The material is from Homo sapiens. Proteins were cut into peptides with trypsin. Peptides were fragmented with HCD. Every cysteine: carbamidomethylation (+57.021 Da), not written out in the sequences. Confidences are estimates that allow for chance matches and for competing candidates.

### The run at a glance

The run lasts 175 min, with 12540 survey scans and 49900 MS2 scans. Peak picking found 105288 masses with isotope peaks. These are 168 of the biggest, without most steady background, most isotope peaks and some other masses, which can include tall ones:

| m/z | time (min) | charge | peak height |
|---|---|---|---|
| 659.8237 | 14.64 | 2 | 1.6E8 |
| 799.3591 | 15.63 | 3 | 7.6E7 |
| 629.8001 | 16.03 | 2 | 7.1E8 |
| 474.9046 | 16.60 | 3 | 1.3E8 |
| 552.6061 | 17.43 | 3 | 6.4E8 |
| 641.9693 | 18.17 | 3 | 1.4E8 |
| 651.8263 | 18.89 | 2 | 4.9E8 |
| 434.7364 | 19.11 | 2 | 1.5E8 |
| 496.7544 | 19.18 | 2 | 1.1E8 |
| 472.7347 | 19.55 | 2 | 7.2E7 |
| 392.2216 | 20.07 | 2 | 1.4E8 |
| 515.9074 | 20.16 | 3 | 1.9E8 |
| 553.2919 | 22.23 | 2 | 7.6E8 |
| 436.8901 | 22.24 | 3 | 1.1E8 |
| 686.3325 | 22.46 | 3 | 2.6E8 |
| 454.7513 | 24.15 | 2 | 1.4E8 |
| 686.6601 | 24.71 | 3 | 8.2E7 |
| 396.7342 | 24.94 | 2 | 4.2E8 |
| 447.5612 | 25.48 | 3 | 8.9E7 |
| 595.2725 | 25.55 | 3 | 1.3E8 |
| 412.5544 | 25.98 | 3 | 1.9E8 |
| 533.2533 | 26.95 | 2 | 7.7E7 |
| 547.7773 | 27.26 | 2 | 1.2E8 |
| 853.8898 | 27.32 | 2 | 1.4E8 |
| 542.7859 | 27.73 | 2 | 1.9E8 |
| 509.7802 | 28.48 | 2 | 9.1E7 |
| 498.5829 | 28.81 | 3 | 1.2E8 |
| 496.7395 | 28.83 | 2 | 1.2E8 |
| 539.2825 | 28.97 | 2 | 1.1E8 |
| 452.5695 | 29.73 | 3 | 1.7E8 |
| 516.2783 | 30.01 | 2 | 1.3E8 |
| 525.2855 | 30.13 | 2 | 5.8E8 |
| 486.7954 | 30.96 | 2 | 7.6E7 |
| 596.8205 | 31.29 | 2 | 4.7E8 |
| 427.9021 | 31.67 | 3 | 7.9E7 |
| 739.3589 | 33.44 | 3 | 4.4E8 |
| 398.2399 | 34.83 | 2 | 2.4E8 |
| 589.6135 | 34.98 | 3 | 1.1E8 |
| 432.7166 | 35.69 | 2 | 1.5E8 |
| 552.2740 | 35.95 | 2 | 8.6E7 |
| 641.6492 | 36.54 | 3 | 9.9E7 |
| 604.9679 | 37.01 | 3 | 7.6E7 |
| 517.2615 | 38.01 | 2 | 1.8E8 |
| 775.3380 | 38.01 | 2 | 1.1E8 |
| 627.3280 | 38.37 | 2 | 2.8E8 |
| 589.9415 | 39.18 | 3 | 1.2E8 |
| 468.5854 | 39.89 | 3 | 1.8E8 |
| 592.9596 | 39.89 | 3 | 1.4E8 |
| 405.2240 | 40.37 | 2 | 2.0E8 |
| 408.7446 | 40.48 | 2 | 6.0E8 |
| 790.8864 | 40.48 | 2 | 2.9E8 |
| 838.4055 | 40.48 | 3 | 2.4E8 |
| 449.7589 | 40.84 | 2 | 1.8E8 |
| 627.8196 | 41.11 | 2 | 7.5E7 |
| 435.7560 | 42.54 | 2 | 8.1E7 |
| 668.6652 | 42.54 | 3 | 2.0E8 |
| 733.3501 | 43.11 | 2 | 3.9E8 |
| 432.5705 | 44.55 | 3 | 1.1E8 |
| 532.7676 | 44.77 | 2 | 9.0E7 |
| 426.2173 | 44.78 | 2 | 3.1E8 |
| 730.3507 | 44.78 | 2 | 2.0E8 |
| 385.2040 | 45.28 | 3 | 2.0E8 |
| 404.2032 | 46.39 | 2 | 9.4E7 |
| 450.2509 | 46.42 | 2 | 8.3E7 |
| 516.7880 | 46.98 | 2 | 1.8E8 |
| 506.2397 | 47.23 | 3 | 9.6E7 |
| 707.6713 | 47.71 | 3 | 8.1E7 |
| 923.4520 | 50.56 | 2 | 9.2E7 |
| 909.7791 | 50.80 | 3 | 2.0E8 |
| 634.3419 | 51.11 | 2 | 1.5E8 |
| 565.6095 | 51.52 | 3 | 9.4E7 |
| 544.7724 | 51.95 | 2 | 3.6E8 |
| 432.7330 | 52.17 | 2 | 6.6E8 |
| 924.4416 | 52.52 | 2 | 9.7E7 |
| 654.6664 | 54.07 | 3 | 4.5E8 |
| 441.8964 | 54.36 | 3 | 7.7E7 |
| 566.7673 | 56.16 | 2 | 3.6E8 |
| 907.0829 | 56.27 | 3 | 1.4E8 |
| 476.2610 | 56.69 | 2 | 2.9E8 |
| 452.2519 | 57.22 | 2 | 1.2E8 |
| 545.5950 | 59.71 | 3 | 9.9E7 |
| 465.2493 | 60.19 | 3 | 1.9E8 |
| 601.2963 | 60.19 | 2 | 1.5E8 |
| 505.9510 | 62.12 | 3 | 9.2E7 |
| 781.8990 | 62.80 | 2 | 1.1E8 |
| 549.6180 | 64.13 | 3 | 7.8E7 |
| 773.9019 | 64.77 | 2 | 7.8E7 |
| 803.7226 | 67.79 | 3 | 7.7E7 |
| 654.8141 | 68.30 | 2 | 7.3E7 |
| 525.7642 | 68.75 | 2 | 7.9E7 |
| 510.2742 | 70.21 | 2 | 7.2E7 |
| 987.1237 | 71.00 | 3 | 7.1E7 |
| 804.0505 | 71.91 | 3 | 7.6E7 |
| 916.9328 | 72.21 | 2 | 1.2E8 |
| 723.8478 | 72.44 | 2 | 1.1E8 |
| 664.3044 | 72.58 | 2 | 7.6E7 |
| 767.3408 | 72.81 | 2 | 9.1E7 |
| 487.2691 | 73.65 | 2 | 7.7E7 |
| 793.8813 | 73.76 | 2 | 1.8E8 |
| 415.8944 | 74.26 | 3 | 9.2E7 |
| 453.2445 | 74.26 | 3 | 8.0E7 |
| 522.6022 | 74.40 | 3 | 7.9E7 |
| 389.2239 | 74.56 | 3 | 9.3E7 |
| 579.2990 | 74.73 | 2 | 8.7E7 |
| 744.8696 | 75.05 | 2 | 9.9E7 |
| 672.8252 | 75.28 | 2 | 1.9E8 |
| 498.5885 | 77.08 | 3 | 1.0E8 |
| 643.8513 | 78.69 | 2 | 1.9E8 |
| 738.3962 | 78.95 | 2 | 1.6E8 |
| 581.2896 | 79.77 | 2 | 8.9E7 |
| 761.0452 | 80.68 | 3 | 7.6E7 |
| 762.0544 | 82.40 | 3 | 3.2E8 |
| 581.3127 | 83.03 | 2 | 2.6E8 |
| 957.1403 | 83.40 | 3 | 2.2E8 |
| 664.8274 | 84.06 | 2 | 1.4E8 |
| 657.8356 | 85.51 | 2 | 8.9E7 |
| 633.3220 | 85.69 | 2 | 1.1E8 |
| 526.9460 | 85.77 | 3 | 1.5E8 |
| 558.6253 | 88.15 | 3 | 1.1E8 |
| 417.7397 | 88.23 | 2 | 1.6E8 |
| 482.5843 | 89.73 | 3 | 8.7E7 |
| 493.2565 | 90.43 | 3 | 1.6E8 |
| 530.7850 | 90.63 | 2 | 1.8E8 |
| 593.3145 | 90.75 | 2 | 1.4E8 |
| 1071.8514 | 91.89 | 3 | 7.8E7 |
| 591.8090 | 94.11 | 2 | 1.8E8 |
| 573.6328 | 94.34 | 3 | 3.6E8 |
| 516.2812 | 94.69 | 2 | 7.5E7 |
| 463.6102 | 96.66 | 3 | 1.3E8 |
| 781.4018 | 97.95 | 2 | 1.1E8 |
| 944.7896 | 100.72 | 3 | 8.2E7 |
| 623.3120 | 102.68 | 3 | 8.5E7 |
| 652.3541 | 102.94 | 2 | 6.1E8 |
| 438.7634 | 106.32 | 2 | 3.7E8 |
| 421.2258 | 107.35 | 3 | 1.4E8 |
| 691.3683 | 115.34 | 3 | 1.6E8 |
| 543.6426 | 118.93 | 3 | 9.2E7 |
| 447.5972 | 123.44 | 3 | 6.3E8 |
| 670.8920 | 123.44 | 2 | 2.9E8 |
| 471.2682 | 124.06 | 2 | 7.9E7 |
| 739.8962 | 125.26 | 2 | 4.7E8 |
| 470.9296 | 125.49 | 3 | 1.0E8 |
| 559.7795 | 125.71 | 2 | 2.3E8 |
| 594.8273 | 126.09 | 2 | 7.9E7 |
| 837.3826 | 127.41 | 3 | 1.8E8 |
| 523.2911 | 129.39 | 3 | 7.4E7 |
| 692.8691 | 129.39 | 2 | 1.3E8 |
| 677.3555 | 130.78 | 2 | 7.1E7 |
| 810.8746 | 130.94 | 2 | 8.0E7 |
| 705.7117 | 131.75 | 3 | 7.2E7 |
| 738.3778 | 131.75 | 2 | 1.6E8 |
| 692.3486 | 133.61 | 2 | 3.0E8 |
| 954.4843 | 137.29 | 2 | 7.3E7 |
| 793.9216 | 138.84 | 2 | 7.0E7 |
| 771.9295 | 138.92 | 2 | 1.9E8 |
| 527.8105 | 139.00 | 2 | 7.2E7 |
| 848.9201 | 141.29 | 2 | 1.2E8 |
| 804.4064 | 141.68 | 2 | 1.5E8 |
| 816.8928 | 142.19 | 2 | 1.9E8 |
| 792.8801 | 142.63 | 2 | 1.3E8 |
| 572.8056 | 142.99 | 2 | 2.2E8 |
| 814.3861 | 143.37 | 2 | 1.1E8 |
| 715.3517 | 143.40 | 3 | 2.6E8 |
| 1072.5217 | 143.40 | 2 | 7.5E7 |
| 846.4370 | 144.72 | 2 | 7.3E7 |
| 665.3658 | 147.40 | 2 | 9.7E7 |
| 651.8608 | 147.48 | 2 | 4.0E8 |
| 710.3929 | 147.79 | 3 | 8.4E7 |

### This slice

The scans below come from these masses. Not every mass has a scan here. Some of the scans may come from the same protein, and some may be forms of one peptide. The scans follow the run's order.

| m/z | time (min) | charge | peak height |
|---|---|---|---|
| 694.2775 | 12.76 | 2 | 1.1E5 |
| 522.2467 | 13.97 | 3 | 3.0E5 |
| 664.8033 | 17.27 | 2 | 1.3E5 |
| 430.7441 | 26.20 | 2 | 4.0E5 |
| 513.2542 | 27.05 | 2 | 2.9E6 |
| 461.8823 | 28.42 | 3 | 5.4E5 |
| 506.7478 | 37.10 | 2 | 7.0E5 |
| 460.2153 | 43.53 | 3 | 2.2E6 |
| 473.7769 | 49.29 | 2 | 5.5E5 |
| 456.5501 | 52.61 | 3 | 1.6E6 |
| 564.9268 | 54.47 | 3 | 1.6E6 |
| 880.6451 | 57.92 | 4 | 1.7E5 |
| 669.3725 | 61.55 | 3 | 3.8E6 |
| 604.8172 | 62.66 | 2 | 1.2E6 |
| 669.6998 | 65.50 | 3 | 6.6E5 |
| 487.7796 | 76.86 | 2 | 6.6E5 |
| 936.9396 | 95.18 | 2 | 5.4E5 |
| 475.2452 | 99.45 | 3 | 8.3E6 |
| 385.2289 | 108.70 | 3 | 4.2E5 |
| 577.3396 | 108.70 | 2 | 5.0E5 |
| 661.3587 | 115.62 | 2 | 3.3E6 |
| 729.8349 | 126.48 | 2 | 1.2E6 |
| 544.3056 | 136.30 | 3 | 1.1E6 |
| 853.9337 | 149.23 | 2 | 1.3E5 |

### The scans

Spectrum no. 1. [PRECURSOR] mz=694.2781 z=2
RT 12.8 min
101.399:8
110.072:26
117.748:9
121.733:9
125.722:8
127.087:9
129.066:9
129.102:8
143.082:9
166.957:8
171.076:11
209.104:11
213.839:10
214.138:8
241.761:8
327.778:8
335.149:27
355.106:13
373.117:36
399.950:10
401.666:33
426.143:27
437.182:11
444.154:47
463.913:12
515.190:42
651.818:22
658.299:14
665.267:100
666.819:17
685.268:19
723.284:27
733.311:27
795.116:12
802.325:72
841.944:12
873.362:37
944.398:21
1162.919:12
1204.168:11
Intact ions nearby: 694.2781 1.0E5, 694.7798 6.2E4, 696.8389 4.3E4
Likeliest peptide: (pyro)-QCTAAAHGGSECR
Estimated confidence: confident, 99%
Fragment matches:
mz,ion
335.149,y(2)
665.267,y(6)
802.325,y(7)
401.666,y(7)^2
873.362,y(8)
437.182,y(8)^2
944.398,y(9)
373.117,b(3)
444.154,b(4)
515.190,b(5)
723.284,b(7)
355.106,b(3)-H2O
426.143,b(4)-H2O
685.268,p-H2O^2
143.082,int AA
209.104,int AH
110.072,immonium H

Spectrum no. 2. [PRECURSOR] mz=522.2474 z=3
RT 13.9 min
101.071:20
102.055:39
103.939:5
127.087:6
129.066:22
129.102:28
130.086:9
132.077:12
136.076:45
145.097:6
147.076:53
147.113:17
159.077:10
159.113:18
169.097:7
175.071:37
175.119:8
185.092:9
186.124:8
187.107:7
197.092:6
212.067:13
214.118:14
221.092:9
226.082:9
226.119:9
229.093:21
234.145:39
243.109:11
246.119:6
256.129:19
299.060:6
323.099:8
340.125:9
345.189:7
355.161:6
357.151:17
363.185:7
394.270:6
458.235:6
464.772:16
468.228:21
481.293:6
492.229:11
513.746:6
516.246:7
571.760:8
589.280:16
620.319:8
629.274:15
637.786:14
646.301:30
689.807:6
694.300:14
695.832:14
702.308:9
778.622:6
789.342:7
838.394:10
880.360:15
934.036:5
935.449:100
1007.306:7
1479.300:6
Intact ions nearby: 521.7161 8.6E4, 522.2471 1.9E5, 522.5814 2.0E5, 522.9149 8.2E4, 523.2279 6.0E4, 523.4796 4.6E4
Likeliest peptide: SSVNNQPSMKEESK
Estimated confidence: confident, 99%
Fragment matches:
mz,ion
147.113,y(1)
234.145,y(2)
363.185,y(3)
492.229,y(4)
620.319,y(5)
838.394,y(7)
935.449,y(8)
468.228,y(8)^2
589.280,y(10)^2
646.301,y(11)^2
695.832,y(12)^2
175.071,b(2)
129.102,y(1)-H2O
130.086,y(1)-NH3
637.786,y(11)-NH3^2
256.129,b(3)-H2O
147.076,a(2)
516.246,p-H2O^3
159.113,int SV-CO
169.097,int SV-H2O
185.092,int PS
186.124,int VN-CO
187.107,int SV
214.118,int VN
226.119,int QP
229.093,int NN
243.109,int NQ
357.151,int NNQ
702.308,int PSMKEE
101.071,immonium Q
102.055,immonium E

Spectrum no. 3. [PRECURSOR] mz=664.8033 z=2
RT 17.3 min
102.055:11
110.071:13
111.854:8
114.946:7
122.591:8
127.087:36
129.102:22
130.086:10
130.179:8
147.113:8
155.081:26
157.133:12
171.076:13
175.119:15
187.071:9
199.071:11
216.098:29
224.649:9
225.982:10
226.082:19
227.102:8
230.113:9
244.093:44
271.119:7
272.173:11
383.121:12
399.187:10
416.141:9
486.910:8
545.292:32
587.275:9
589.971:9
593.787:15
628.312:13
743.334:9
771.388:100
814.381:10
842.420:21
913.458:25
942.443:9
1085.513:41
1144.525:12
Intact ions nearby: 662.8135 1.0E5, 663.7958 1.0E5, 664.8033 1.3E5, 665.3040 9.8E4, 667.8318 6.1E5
Likeliest peptide: NEGDAAPEPTEAK
Estimated confidence: confident, 99%
Fragment matches:
mz,ion
147.113,y(1)
545.292,y(5)
771.388,y(7)
842.420,y(8)
913.458,y(9)
1085.513,y(11)
244.093,b(2)
416.141,b(4)
129.102,y(1)-H2O
130.086,y(1)-NH3
226.082,b(2)-H2O
216.098,a(2)
187.071,int EG
227.102,int PE
399.187,int PTEA
102.055,immonium E

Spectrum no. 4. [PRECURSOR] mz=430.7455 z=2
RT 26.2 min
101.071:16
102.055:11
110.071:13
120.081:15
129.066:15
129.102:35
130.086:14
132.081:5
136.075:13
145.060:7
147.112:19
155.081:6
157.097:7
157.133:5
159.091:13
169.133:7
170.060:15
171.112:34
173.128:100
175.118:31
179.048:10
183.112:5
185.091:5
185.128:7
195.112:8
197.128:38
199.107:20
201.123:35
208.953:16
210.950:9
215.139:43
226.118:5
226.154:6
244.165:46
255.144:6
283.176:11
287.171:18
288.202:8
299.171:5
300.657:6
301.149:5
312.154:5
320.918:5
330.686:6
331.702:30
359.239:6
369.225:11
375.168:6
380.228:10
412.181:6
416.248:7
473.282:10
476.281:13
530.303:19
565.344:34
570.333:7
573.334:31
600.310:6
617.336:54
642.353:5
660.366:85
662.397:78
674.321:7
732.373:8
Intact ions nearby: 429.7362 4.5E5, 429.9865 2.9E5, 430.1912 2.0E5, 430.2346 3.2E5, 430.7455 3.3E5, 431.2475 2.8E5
Likeliest peptide: TVSPSTIR
Estimated confidence: confident, 99%
Fragment matches:
mz,ion
175.118,y(1)
288.202,y(2)
476.281,y(4)
573.334,y(5)
287.171,y(5)^2
660.366,y(6)
330.686,y(6)^2
201.123,b(2)
642.353,y(6)-H2O
183.112,b(2)-H2O
173.128,a(2)

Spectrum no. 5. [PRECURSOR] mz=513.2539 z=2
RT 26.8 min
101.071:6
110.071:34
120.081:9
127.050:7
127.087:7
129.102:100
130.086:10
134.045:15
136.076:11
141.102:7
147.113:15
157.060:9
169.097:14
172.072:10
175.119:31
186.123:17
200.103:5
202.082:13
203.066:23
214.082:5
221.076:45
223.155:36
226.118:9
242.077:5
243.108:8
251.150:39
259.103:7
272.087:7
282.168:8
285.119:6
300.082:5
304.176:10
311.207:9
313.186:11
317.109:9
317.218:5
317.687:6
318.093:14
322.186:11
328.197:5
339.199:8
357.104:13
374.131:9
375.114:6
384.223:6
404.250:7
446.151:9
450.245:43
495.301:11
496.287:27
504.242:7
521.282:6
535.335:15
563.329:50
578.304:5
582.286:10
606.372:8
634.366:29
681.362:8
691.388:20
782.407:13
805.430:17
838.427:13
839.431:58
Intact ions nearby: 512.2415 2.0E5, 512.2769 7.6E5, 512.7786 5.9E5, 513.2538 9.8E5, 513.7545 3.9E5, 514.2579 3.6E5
Likeliest peptide: HIAQLAGNSD
Estimated confidence: confident, 99%
Fragment matches:
mz,ion
134.045,y(1)
221.076,y(2)
251.150,b(2)
322.186,b(3)
450.245,b(4)
563.329,b(5)
282.168,b(5)^2
634.366,b(6)
317.687,b(6)^2
691.388,b(7)
805.430,b(8)
203.066,y(2)-H2O
317.109,y(3)-H2O
318.093,y(3)-NH3
374.131,y(4)-H2O
375.114,y(4)-NH3
446.151,y(5)-NH3
304.176,b(3)-H2O
223.155,a(2)
535.335,a(5)
606.372,a(6)
172.072,int GN
200.103,int AQ
202.082,int NS
243.108,int AGN
259.103,int GNS
313.186,int IAQ
384.223,int AQLA
101.071,immonium Q
110.071,immonium H

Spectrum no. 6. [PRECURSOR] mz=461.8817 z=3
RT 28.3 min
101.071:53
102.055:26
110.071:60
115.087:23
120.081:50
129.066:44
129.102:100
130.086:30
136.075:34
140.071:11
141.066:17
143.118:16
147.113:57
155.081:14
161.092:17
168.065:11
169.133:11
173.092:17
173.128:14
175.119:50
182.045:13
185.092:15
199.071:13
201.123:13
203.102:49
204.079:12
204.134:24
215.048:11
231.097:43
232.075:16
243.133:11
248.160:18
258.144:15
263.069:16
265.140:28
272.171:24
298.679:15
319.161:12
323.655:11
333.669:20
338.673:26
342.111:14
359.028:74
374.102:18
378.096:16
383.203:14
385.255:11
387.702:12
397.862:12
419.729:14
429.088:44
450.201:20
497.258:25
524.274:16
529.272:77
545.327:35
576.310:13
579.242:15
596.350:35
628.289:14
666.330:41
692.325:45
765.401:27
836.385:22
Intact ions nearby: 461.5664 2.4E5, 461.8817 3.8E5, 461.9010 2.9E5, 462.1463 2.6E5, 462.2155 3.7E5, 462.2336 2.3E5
Likeliest peptide: GADM(ox)DIVHPQER
Estimated confidence: confident, 99%
Fragment matches:
mz,ion
175.119,y(1)
529.272,y(4)
265.140,y(4)^2
666.330,y(5)
333.669,y(5)^2
765.401,y(6)
383.203,y(6)^2
497.258,y(8)^2
628.289,y(10)^2
129.066,b(2)
101.071,a(2)
378.096,int DM(ox)D
102.055,immonium E
110.071,immonium H

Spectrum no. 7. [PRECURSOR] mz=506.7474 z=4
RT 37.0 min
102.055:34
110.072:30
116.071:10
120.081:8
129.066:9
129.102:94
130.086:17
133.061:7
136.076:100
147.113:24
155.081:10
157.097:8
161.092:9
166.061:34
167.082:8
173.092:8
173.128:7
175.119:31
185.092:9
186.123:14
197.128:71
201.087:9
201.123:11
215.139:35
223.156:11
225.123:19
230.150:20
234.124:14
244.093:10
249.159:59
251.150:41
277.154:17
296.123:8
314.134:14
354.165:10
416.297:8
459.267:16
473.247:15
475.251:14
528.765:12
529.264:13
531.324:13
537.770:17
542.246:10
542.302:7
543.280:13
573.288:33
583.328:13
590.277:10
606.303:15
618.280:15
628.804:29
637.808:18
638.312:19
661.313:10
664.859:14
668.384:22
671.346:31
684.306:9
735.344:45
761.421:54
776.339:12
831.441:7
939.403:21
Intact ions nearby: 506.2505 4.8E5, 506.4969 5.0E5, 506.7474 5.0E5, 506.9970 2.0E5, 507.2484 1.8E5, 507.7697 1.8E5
Likeliest peptide: TKPSELDQGKYDADDNVK via the M+1 peak
Estimated confidence: confident, 99%
Fragment matches:
mz,ion
147.113,y(1)
475.251,y(4)
590.277,y(5)
661.313,y(6)
776.339,y(7)
939.403,y(8)
684.306,y(12)^2
230.150,b(2)
543.280,b(5)
129.102,y(1)-H2O
130.086,y(1)-NH3
618.280,y(11)-NH3^2
102.055,immonium E
136.076,immonium Y

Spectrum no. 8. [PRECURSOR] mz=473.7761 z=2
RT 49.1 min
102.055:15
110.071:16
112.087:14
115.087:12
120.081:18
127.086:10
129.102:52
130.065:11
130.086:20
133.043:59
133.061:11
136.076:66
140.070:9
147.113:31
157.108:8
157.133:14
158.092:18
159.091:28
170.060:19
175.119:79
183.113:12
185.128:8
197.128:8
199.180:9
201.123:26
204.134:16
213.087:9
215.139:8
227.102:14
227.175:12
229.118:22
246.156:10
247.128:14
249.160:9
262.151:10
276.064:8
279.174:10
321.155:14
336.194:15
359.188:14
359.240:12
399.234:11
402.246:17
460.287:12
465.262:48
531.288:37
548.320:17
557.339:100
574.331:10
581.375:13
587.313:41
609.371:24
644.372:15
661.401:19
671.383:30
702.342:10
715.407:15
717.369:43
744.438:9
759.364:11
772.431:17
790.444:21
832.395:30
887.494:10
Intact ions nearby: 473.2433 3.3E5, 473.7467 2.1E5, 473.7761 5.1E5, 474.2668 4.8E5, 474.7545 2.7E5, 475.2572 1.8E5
Likeliest peptide: RELPLYR
Estimated confidence: confident, 99%
Fragment matches:
mz,ion
175.119,y(1)
548.320,y(4)
661.401,y(5)
790.444,y(6)
399.234,b(3)
609.371,b(5)
772.431,b(6)
157.108,y(1)-H2O
158.092,y(1)-NH3
321.155,y(2)-NH3
531.288,y(4)-NH3
644.372,y(5)-NH3
581.375,a(5)
744.438,a(6)
465.262,p-NH3^2
102.055,immonium E
112.087,immonium R-NH3
136.076,immonium Y

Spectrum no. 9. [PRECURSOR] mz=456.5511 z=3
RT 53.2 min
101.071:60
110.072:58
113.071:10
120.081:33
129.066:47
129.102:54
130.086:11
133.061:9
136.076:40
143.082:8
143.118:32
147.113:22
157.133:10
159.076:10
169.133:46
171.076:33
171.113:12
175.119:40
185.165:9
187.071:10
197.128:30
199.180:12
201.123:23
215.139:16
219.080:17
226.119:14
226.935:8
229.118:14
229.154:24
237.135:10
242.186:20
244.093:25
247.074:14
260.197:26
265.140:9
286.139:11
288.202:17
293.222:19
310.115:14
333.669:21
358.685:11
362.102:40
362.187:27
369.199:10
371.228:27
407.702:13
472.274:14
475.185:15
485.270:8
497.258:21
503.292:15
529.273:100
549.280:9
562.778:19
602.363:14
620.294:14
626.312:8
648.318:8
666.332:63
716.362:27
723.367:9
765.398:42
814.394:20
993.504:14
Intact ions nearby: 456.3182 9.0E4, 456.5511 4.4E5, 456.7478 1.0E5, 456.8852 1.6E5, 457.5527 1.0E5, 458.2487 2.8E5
Compared with scan 6, the neutral mass is about 15.99 Da lighter. Recurring here: scan 6's b(2), y(1), y(4), y(4)^2, y(5), y(5)^2, y(6) and y(8)^2. Moved by the same mass, divided by the ion's charge: scan 6's y(10)^2 to 620.294.
Likeliest peptide: GADMDIVHPQER
Estimated confidence: confident, 99%
Fragment matches:
mz,ion
175.119,y(1)
529.273,y(4)
265.140,y(4)^2
666.332,y(5)
333.669,y(5)^2
765.398,y(6)
993.504,y(8)
497.258,y(8)^2
562.778,y(9)^2
620.294,y(10)^2
129.066,b(2)
244.093,b(3)
648.318,y(5)-H2O
101.071,a(2)
362.102,int DMD
475.185,int DMDI
110.072,immonium H

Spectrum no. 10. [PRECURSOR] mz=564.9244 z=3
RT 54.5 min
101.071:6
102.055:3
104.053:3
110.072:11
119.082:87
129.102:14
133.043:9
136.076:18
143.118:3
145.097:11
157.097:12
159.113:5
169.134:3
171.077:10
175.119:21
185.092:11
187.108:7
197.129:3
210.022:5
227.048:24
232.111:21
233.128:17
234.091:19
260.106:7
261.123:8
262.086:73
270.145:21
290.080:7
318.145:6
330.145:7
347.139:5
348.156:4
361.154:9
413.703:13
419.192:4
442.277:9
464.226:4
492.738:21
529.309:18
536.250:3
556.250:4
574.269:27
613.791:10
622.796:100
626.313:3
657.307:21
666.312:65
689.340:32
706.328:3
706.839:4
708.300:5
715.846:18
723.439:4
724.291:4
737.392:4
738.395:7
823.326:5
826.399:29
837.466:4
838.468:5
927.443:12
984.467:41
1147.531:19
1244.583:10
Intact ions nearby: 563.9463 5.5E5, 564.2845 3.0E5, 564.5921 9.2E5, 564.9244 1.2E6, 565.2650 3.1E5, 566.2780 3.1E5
Likeliest peptide: TCVSPYGTHCSGPLR via the M+1 peak
Estimated confidence: confident, 99%
Fragment matches:
mz,ion
175.119,y(1)
442.277,y(4)
529.309,y(5)
689.340,y(6)
826.399,y(7)
413.703,y(7)^2
927.443,y(8)
464.226,y(8)^2
984.467,y(9)
492.738,y(9)^2
1147.531,y(10)
574.269,y(10)^2
1244.583,y(11)
622.796,y(11)^2
666.312,y(12)^2
715.846,y(13)^2
262.086,b(2)
361.154,b(3)
708.300,b(6)
613.791,y(11)-H2O^2
657.307,y(12)-H2O^2
706.839,y(13)-H2O^2
234.091,a(2)
157.097,int SP-CO
159.113,int VS-CO
185.092,int SP
187.108,int VS
232.111,int CV-CO
233.128,int PY-CO
260.106,int CV
261.123,int PY
318.145,int PYG
330.145,int SPY-H2O
347.139,int CVS
348.156,int SPY
419.192,int PYGT
556.250,int PYGTH
110.072,immonium H
133.043,immonium C(cam)
136.076,immonium Y

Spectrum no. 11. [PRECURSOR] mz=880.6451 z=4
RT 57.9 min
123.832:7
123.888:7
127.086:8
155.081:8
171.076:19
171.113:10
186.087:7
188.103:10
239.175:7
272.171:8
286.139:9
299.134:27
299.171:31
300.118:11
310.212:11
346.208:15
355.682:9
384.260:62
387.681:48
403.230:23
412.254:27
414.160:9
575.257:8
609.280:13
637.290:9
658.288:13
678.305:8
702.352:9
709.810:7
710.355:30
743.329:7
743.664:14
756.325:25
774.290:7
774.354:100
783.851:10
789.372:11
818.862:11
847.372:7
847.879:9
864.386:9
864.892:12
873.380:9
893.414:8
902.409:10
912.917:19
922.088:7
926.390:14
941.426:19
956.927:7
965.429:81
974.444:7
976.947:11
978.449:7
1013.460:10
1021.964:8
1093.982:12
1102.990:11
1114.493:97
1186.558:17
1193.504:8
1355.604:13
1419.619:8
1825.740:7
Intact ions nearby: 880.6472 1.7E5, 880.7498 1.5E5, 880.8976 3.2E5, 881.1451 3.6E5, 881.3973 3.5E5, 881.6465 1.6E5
Likeliest peptide: unassigned

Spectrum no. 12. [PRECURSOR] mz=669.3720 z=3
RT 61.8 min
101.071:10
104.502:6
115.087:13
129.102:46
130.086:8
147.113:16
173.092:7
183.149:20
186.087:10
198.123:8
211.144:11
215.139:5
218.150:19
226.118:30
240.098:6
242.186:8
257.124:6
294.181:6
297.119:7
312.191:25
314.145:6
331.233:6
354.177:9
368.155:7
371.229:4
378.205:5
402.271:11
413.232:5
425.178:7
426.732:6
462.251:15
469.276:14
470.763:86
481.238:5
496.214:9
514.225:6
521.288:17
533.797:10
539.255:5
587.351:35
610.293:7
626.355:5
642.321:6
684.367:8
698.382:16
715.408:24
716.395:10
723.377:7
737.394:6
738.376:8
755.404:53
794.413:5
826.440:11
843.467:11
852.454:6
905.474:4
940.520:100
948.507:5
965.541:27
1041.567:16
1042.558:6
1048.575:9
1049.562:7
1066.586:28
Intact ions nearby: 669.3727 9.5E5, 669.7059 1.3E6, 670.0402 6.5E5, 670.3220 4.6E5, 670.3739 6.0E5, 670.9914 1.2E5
Likeliest peptide: LKEQGQAPITPQQGQALAK
Estimated confidence: confident, 99%
Fragment matches:
mz,ion
147.113,y(1)
218.150,y(2)
331.233,y(3)
402.271,y(4)
587.351,y(6)
294.181,y(6)^2
715.408,y(7)
843.467,y(8)
940.520,y(9)
470.763,y(9)^2
1041.567,y(10)
521.288,y(10)^2
626.355,y(12)^2
242.186,b(2)
371.229,b(3)
684.367,b(6)
755.404,b(7)
378.205,b(7)^2
852.454,b(8)
426.732,b(8)^2
965.541,b(9)
1066.586,b(10)
533.797,b(10)^2
129.102,y(1)-H2O
130.086,y(1)-NH3
698.382,y(7)-NH3
826.440,y(8)-NH3
462.251,y(9)-NH3^2
737.394,b(7)-H2O
738.376,b(7)-NH3
948.507,b(9)-NH3
1048.575,b(10)-H2O
1049.562,b(10)-NH3
794.413,b(15)-NH3^2
183.149,int PI-CO
186.087,int QG
198.123,int PQ-CO
211.144,int PI
215.139,int IT
226.118,int PQ
257.124,int QQ
312.191,int PIT
314.145,int QGQ
354.177,int PQQ
539.255,int PQQGQ
610.293,int PQQGQA
101.071,immonium Q

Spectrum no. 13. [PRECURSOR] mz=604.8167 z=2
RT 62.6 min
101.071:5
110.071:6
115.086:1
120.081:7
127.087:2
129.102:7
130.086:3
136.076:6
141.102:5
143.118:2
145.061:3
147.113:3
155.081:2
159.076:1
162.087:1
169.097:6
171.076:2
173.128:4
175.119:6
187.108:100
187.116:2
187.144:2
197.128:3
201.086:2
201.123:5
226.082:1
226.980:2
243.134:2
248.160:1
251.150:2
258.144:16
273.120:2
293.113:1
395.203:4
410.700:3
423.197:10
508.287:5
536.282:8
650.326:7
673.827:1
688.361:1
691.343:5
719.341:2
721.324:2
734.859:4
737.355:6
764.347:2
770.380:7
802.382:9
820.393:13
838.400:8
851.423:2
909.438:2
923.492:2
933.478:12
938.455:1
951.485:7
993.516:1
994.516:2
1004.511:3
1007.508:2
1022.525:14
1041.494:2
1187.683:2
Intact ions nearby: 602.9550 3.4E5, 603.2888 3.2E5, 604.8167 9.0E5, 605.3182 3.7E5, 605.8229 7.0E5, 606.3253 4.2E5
Likeliest peptide: AVDHINSTIAPA
Estimated confidence: confident, 99%
Fragment matches:
mz,ion
187.108,y(2)
258.144,y(3)
923.492,y(9)
423.197,b(4)
536.282,b(5)
650.326,b(6)
737.355,b(7)
838.400,b(8)
951.485,b(9)
1022.525,b(10)
169.097,y(2)-H2O
719.341,b(7)-H2O
820.393,b(8)-H2O
410.700,b(8)-H2O^2
933.478,b(9)-H2O
1004.511,b(10)-H2O
143.118,a(2)
395.203,a(4)
508.287,a(5)
251.150,int HI
110.071,immonium H

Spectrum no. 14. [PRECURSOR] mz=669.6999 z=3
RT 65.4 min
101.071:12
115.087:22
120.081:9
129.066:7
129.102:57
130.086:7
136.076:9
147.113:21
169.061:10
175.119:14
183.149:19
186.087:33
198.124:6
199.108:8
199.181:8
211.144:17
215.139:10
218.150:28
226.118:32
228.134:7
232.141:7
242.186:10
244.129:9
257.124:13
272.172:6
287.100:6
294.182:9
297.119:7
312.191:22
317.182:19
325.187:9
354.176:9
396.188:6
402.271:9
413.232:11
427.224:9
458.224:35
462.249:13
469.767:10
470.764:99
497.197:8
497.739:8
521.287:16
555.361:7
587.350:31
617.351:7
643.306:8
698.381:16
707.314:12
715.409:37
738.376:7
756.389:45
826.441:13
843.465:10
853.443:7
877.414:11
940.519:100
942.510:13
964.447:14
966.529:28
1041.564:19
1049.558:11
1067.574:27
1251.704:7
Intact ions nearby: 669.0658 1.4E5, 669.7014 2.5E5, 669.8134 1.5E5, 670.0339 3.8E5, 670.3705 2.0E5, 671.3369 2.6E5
Compared with scan 12, the neutral mass is about 0.98 Da heavier. Recurring here: scan 12's y(6), y(6)^2, y(7), y(8), y(9), y(9)^2, y(10) and y(10)^2. Moved by the same mass, divided by the ion's charge: scan 12's b(7) to 756.389, b(8) to 853.443, b(8)^2 to 427.224, b(9) to 966.529, b(10) to 1067.574.
Likeliest peptide: LKEQGQ(deam)APITPQQGQALAK
Estimated confidence: possible, 60%
Other candidates: LKEQ(deam)GQAPITPQQGQALAK [possible, 40%]
The peaks do not settle the modification site.
Fragment matches, taking the likeliest candidate:
mz,ion
147.113,y(1)
218.150,y(2)
402.271,y(4)
587.350,y(6)
294.182,y(6)^2
715.409,y(7)
843.465,y(8)
940.519,y(9)
470.764,y(9)^2
1041.564,y(10)
521.287,y(10)^2
1251.704,y(12)
242.186,b(2)
756.389,b(7)
853.443,b(8)
427.224,b(8)^2
966.529,b(9)
1067.574,b(10)
129.102,y(1)-H2O
130.086,y(1)-NH3
698.381,y(7)-NH3
826.441,y(8)-NH3
462.249,y(9)-NH3^2
617.351,y(12)-H2O^2
738.376,b(7)-H2O
1049.558,b(10)-H2O
183.149,int PI-CO
186.087,int QG
198.124,int PQ-CO
199.108,int TP
211.144,int PI
215.139,int IT
226.118,int PQ
257.124,int QQ
312.191,int PIT
354.176,int PQQ
101.071,immonium Q

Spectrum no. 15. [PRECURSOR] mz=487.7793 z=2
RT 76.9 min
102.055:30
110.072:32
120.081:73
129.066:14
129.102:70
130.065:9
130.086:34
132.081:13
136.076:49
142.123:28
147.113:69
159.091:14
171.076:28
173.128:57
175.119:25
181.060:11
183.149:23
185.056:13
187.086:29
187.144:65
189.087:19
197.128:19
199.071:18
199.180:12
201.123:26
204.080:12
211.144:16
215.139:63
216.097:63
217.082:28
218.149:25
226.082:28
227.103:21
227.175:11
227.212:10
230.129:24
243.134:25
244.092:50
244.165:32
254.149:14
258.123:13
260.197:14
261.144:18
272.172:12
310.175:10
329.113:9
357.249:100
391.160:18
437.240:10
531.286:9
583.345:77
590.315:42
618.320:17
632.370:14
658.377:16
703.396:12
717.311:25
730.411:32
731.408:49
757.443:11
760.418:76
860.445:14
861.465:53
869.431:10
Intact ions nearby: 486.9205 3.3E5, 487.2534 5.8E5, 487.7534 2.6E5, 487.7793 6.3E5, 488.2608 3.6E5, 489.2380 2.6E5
Likeliest peptide: ITGLSGLDAK
Estimated confidence: confident, 99%
Fragment matches:
mz,ion
147.113,y(1)
218.149,y(2)
590.315,y(6)
703.396,y(7)
760.418,y(8)
861.465,y(9)
215.139,b(2)
129.102,y(1)-H2O
130.086,y(1)-NH3
201.123,y(2)-NH3
197.128,b(2)-H2O
254.149,b(3)-H2O
187.144,a(2)
244.165,a(3)

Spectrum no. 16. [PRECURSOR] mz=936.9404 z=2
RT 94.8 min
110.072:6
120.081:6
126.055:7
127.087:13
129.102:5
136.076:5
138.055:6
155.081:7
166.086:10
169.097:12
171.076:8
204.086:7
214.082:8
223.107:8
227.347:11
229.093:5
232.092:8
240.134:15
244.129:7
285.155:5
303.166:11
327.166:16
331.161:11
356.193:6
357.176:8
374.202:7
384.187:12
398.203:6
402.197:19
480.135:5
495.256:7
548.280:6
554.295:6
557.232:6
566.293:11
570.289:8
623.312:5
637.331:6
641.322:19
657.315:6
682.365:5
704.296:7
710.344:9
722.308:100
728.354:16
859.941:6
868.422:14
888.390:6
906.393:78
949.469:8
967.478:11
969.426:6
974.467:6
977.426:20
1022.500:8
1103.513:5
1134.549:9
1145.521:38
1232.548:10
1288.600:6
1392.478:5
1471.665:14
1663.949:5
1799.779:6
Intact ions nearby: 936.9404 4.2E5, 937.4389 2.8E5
Likeliest peptide: SSGVAPAASPAAPSPGSSGGGGF
Estimated confidence: confident, 99%
Fragment matches:
mz,ion
166.086,y(1)
223.107,y(2)
722.308,y(9)
906.393,y(11)
977.426,y(12)
1145.521,y(14)
1232.548,y(15)
1471.665,y(18)
232.092,b(3)
331.161,b(4)
402.197,b(5)
570.289,b(7)
641.322,b(8)
728.354,b(9)
967.478,b(12)
704.296,y(9)-H2O
888.390,y(11)-H2O
214.082,b(3)-H2O
384.187,b(5)-H2O
623.312,b(8)-H2O
710.344,b(9)-H2O
949.469,b(12)-H2O
303.166,a(4)
374.202,a(5)
127.087,int PG-CO
155.081,int PG
169.097,int AP
229.093,int GGGG
240.134,int APA
244.129,int SGV
327.166,int PAAS
495.256,int PAASPA
120.081,immonium F

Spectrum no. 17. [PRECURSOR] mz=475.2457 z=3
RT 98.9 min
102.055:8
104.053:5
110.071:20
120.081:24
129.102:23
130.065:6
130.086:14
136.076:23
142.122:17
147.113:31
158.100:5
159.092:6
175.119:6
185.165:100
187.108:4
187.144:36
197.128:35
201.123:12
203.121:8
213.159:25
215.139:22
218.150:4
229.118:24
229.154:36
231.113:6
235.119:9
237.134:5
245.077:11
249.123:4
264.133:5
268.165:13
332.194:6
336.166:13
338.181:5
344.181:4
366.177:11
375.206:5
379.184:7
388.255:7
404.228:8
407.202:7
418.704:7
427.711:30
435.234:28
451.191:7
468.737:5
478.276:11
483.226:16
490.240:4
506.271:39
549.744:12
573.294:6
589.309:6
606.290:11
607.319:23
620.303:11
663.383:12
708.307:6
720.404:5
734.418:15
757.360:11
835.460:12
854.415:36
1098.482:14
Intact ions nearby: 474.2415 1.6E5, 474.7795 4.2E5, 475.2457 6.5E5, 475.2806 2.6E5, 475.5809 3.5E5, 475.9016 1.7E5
Likeliest peptide: LVIDEPHTDWAK
Estimated confidence: confident, 99%
Fragment matches:
mz,ion
147.113,y(1)
218.150,y(2)
404.228,y(3)
620.303,y(5)
757.360,y(6)
379.184,y(6)^2
854.415,y(7)
427.711,y(7)^2
1098.482,y(9)
549.744,y(9)^2
606.290,y(10)^2
213.159,b(2)
129.102,y(1)-H2O
130.086,y(1)-NH3
201.123,y(2)-NH3
418.704,y(7)-H2O^2
483.226,y(8)-H2O^2
185.165,a(2)
336.166,int PHT
451.191,int PHTD
708.307,int PHTDWA
102.055,immonium E
110.071,immonium H
159.092,immonium W

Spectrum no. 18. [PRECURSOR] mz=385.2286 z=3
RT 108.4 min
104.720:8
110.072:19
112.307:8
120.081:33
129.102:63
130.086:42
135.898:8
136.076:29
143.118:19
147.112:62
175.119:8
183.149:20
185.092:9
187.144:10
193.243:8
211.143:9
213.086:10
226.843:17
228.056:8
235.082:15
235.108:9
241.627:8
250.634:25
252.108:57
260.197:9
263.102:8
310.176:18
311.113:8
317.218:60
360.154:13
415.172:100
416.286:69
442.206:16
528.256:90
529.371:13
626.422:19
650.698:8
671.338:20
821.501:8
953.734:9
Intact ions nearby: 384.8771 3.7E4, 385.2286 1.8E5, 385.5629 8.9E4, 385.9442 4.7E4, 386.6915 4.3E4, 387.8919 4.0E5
Likeliest peptide: NHYIPLVGIK
Estimated confidence: confident, 99%
Fragment matches:
mz,ion
147.112,y(1)
260.197,y(2)
317.218,y(3)
416.286,y(4)
529.371,y(5)
626.422,y(6)
252.108,b(2)
415.172,b(3)
528.256,b(4)
129.102,y(1)-H2O
130.086,y(1)-NH3
235.082,b(2)-NH3
183.149,int IP-CO
211.143,int IP
110.072,immonium H
136.076,immonium Y

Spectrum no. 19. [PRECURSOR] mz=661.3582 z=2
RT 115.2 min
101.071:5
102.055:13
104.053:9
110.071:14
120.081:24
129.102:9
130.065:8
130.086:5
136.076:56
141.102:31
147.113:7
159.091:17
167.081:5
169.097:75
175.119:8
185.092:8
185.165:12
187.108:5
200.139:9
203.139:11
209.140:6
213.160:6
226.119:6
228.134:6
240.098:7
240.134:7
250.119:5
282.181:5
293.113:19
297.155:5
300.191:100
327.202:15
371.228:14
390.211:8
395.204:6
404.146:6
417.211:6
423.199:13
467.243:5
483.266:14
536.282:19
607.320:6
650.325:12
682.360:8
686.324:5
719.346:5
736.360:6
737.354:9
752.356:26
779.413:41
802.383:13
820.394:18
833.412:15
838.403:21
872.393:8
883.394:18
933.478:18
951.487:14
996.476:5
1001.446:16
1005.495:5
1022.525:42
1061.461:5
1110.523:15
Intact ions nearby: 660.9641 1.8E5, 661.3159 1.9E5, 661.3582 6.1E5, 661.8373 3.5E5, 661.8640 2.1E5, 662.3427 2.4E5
Compared with scan 13, the neutral mass is about 113.08 Da heavier. The peaks in common include that scan's b(4), b(5), b(6), b(7), b(8), b(9) and b(10). Shifted by that mass: scan 13's y(2) to 300.191 (y(3) here), y(3) to 371.228 (y(4) here).
Likeliest peptide: AVDHINSTIAPAL
Estimated confidence: confident, 99%
Fragment matches:
mz,ion
203.139,y(2)
300.191,y(3)
371.228,y(4)
423.199,b(4)
536.282,b(5)
650.325,b(6)
737.354,b(7)
838.403,b(8)
951.487,b(9)
1022.525,b(10)
282.181,y(3)-H2O
719.346,b(7)-H2O
820.394,b(8)-H2O
933.478,b(9)-H2O
467.243,b(9)-H2O^2
1005.495,b(10)-NH3
395.204,a(4)
240.134,int APA
110.071,immonium H

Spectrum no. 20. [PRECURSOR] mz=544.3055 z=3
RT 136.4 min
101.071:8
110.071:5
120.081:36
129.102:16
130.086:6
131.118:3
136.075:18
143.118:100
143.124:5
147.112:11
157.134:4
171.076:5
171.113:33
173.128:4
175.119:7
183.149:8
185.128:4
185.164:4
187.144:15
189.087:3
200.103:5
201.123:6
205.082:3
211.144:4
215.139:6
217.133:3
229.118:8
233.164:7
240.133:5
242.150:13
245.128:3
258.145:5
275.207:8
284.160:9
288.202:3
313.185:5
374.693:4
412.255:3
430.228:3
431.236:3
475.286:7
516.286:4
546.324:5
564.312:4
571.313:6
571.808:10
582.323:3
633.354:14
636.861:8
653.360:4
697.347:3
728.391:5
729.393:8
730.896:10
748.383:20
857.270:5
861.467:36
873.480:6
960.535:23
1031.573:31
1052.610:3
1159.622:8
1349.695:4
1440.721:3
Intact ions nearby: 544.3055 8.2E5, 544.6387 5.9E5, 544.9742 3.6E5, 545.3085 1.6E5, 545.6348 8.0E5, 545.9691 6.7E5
Likeliest peptide: GLSTLQAVLDSAAEKK
Estimated confidence: confident, 99%
Fragment matches:
mz,ion
147.112,y(1)
275.207,y(2)
475.286,y(4)
546.324,y(5)
633.354,y(6)
748.383,y(7)
374.693,y(7)^2
861.467,y(8)
431.236,y(8)^2
960.535,y(9)
1031.573,y(10)
516.286,y(10)^2
1159.622,y(11)
636.861,y(12)^2
730.896,y(14)^2
171.113,b(2)
258.145,b(3)
129.102,y(1)-H2O
130.086,y(1)-NH3
571.313,y(11)-H2O^2
571.808,y(11)-NH3^2
240.133,b(3)-H2O
582.323,b(6)-H2O
653.360,b(7)-H2O
143.118,a(2)
171.076,int ST-H2O
173.128,int LS-CO
187.144,int TL-CO
189.087,int ST
200.103,int QA
201.123,int LS
215.139,int TL
229.118,int LD
242.150,int LQ
313.185,int LQA
412.255,int LQAV
430.228,int STLQ
101.071,immonium Q

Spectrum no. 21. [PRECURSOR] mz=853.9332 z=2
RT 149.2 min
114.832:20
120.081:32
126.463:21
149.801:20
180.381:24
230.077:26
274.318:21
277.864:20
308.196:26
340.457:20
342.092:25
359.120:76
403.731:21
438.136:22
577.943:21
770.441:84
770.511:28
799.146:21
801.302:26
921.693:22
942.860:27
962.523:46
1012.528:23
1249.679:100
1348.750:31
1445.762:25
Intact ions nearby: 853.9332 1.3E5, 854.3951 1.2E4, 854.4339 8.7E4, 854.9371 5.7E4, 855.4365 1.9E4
Likeliest peptide: NDEVSSLDAFLDLIR
Estimated confidence: probable, 90%
Fragment matches:
mz,ion
962.523,y(8)
1249.679,y(11)
1348.750,y(12)
230.077,b(2)
359.120,b(3)
342.092,b(3)-NH3
120.081,immonium F

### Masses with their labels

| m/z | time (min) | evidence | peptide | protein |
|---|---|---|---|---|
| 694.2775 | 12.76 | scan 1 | (pyro)-QCTAAAHGGSECR | ADGRB3 |
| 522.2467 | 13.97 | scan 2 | SSVNNQPSMKEESK | ADGRB3 |
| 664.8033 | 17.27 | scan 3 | NEGDAAPEPTEAK | BCAS1 |
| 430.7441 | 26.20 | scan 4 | TVSPSTIR | VCPIP1 |
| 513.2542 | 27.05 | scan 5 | HIAQLAGNSD | ENO2 |
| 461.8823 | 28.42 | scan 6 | GADM(ox)DIVHPQER | ADGRB3 |
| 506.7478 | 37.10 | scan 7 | TKPSELDQGKYDADDNVK via the M+1 peak | RABL2A (or a close relative) |
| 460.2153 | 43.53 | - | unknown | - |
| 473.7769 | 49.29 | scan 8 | RELPLYR | ENO2 |
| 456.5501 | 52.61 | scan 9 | GADMDIVHPQER | ADGRB3 |
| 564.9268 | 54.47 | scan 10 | TCVSPYGTHCSGPLR via the M+1 peak | ADGRB3 |
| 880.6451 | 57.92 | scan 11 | unknown | - |
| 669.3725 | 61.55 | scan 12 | LKEQGQAPITPQQGQALAK | RHOG |
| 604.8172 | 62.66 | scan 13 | AVDHINSTIAPA | ENO2 |
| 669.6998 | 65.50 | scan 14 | LKEQGQ(deam)APITPQQGQALAK (site uncertain) | RHOG |
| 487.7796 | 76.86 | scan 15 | ITGLSGLDAK | SLC1A2 |
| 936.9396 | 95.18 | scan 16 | SSGVAPAASPAAPSPGSSGGGGF | SYN1 |
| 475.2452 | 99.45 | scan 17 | LVIDEPHTDWAK | SYN1 |
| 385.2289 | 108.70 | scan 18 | NHYIPLVGIK | VCPIP1 |
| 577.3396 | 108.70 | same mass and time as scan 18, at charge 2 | NHYIPLVGIK | VCPIP1 |
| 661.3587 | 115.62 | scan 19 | AVDHINSTIAPAL | ENO2 |
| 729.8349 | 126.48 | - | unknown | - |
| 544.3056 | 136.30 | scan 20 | GLSTLQAVLDSAAEKK | GRIA2 |
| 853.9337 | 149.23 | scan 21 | NDEVSSLDAFLDLIR | SLC1A2 |

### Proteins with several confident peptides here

- Scans 1, 2, 6, 9 and 10: 4 peptides of Adhesion G protein-coupled receptor B3 (ADGRB3, O60242). These scans cover residues 317-331, 426-438, 1291-1302 and 1314-1327 of its 1522 residues.
- Scans 4 and 18: 2 peptides of Deubiquitinating protein VCPIP1 (VCPIP1, Q96JH7). These scans cover residues 353-362 and 745-752 of its 1222 residues.
- Scans 5, 8, 13 and 19: 4 peptides of Gamma-enolase (ENO2, P09104). These scans cover residues 65-77 and 126-142 of its 434 residues.
- Scans 15 and 21: 2 peptides of Excitatory amino acid transporter 2 (SLC1A2, P43004). These scans cover residues 102-111 and 159-173 of its 574 residues.
- Scans 16 and 17: 2 peptides of Synapsin-1 (SYN1, P17600). These scans cover residues 54-76 and 117-128 of its 705 residues.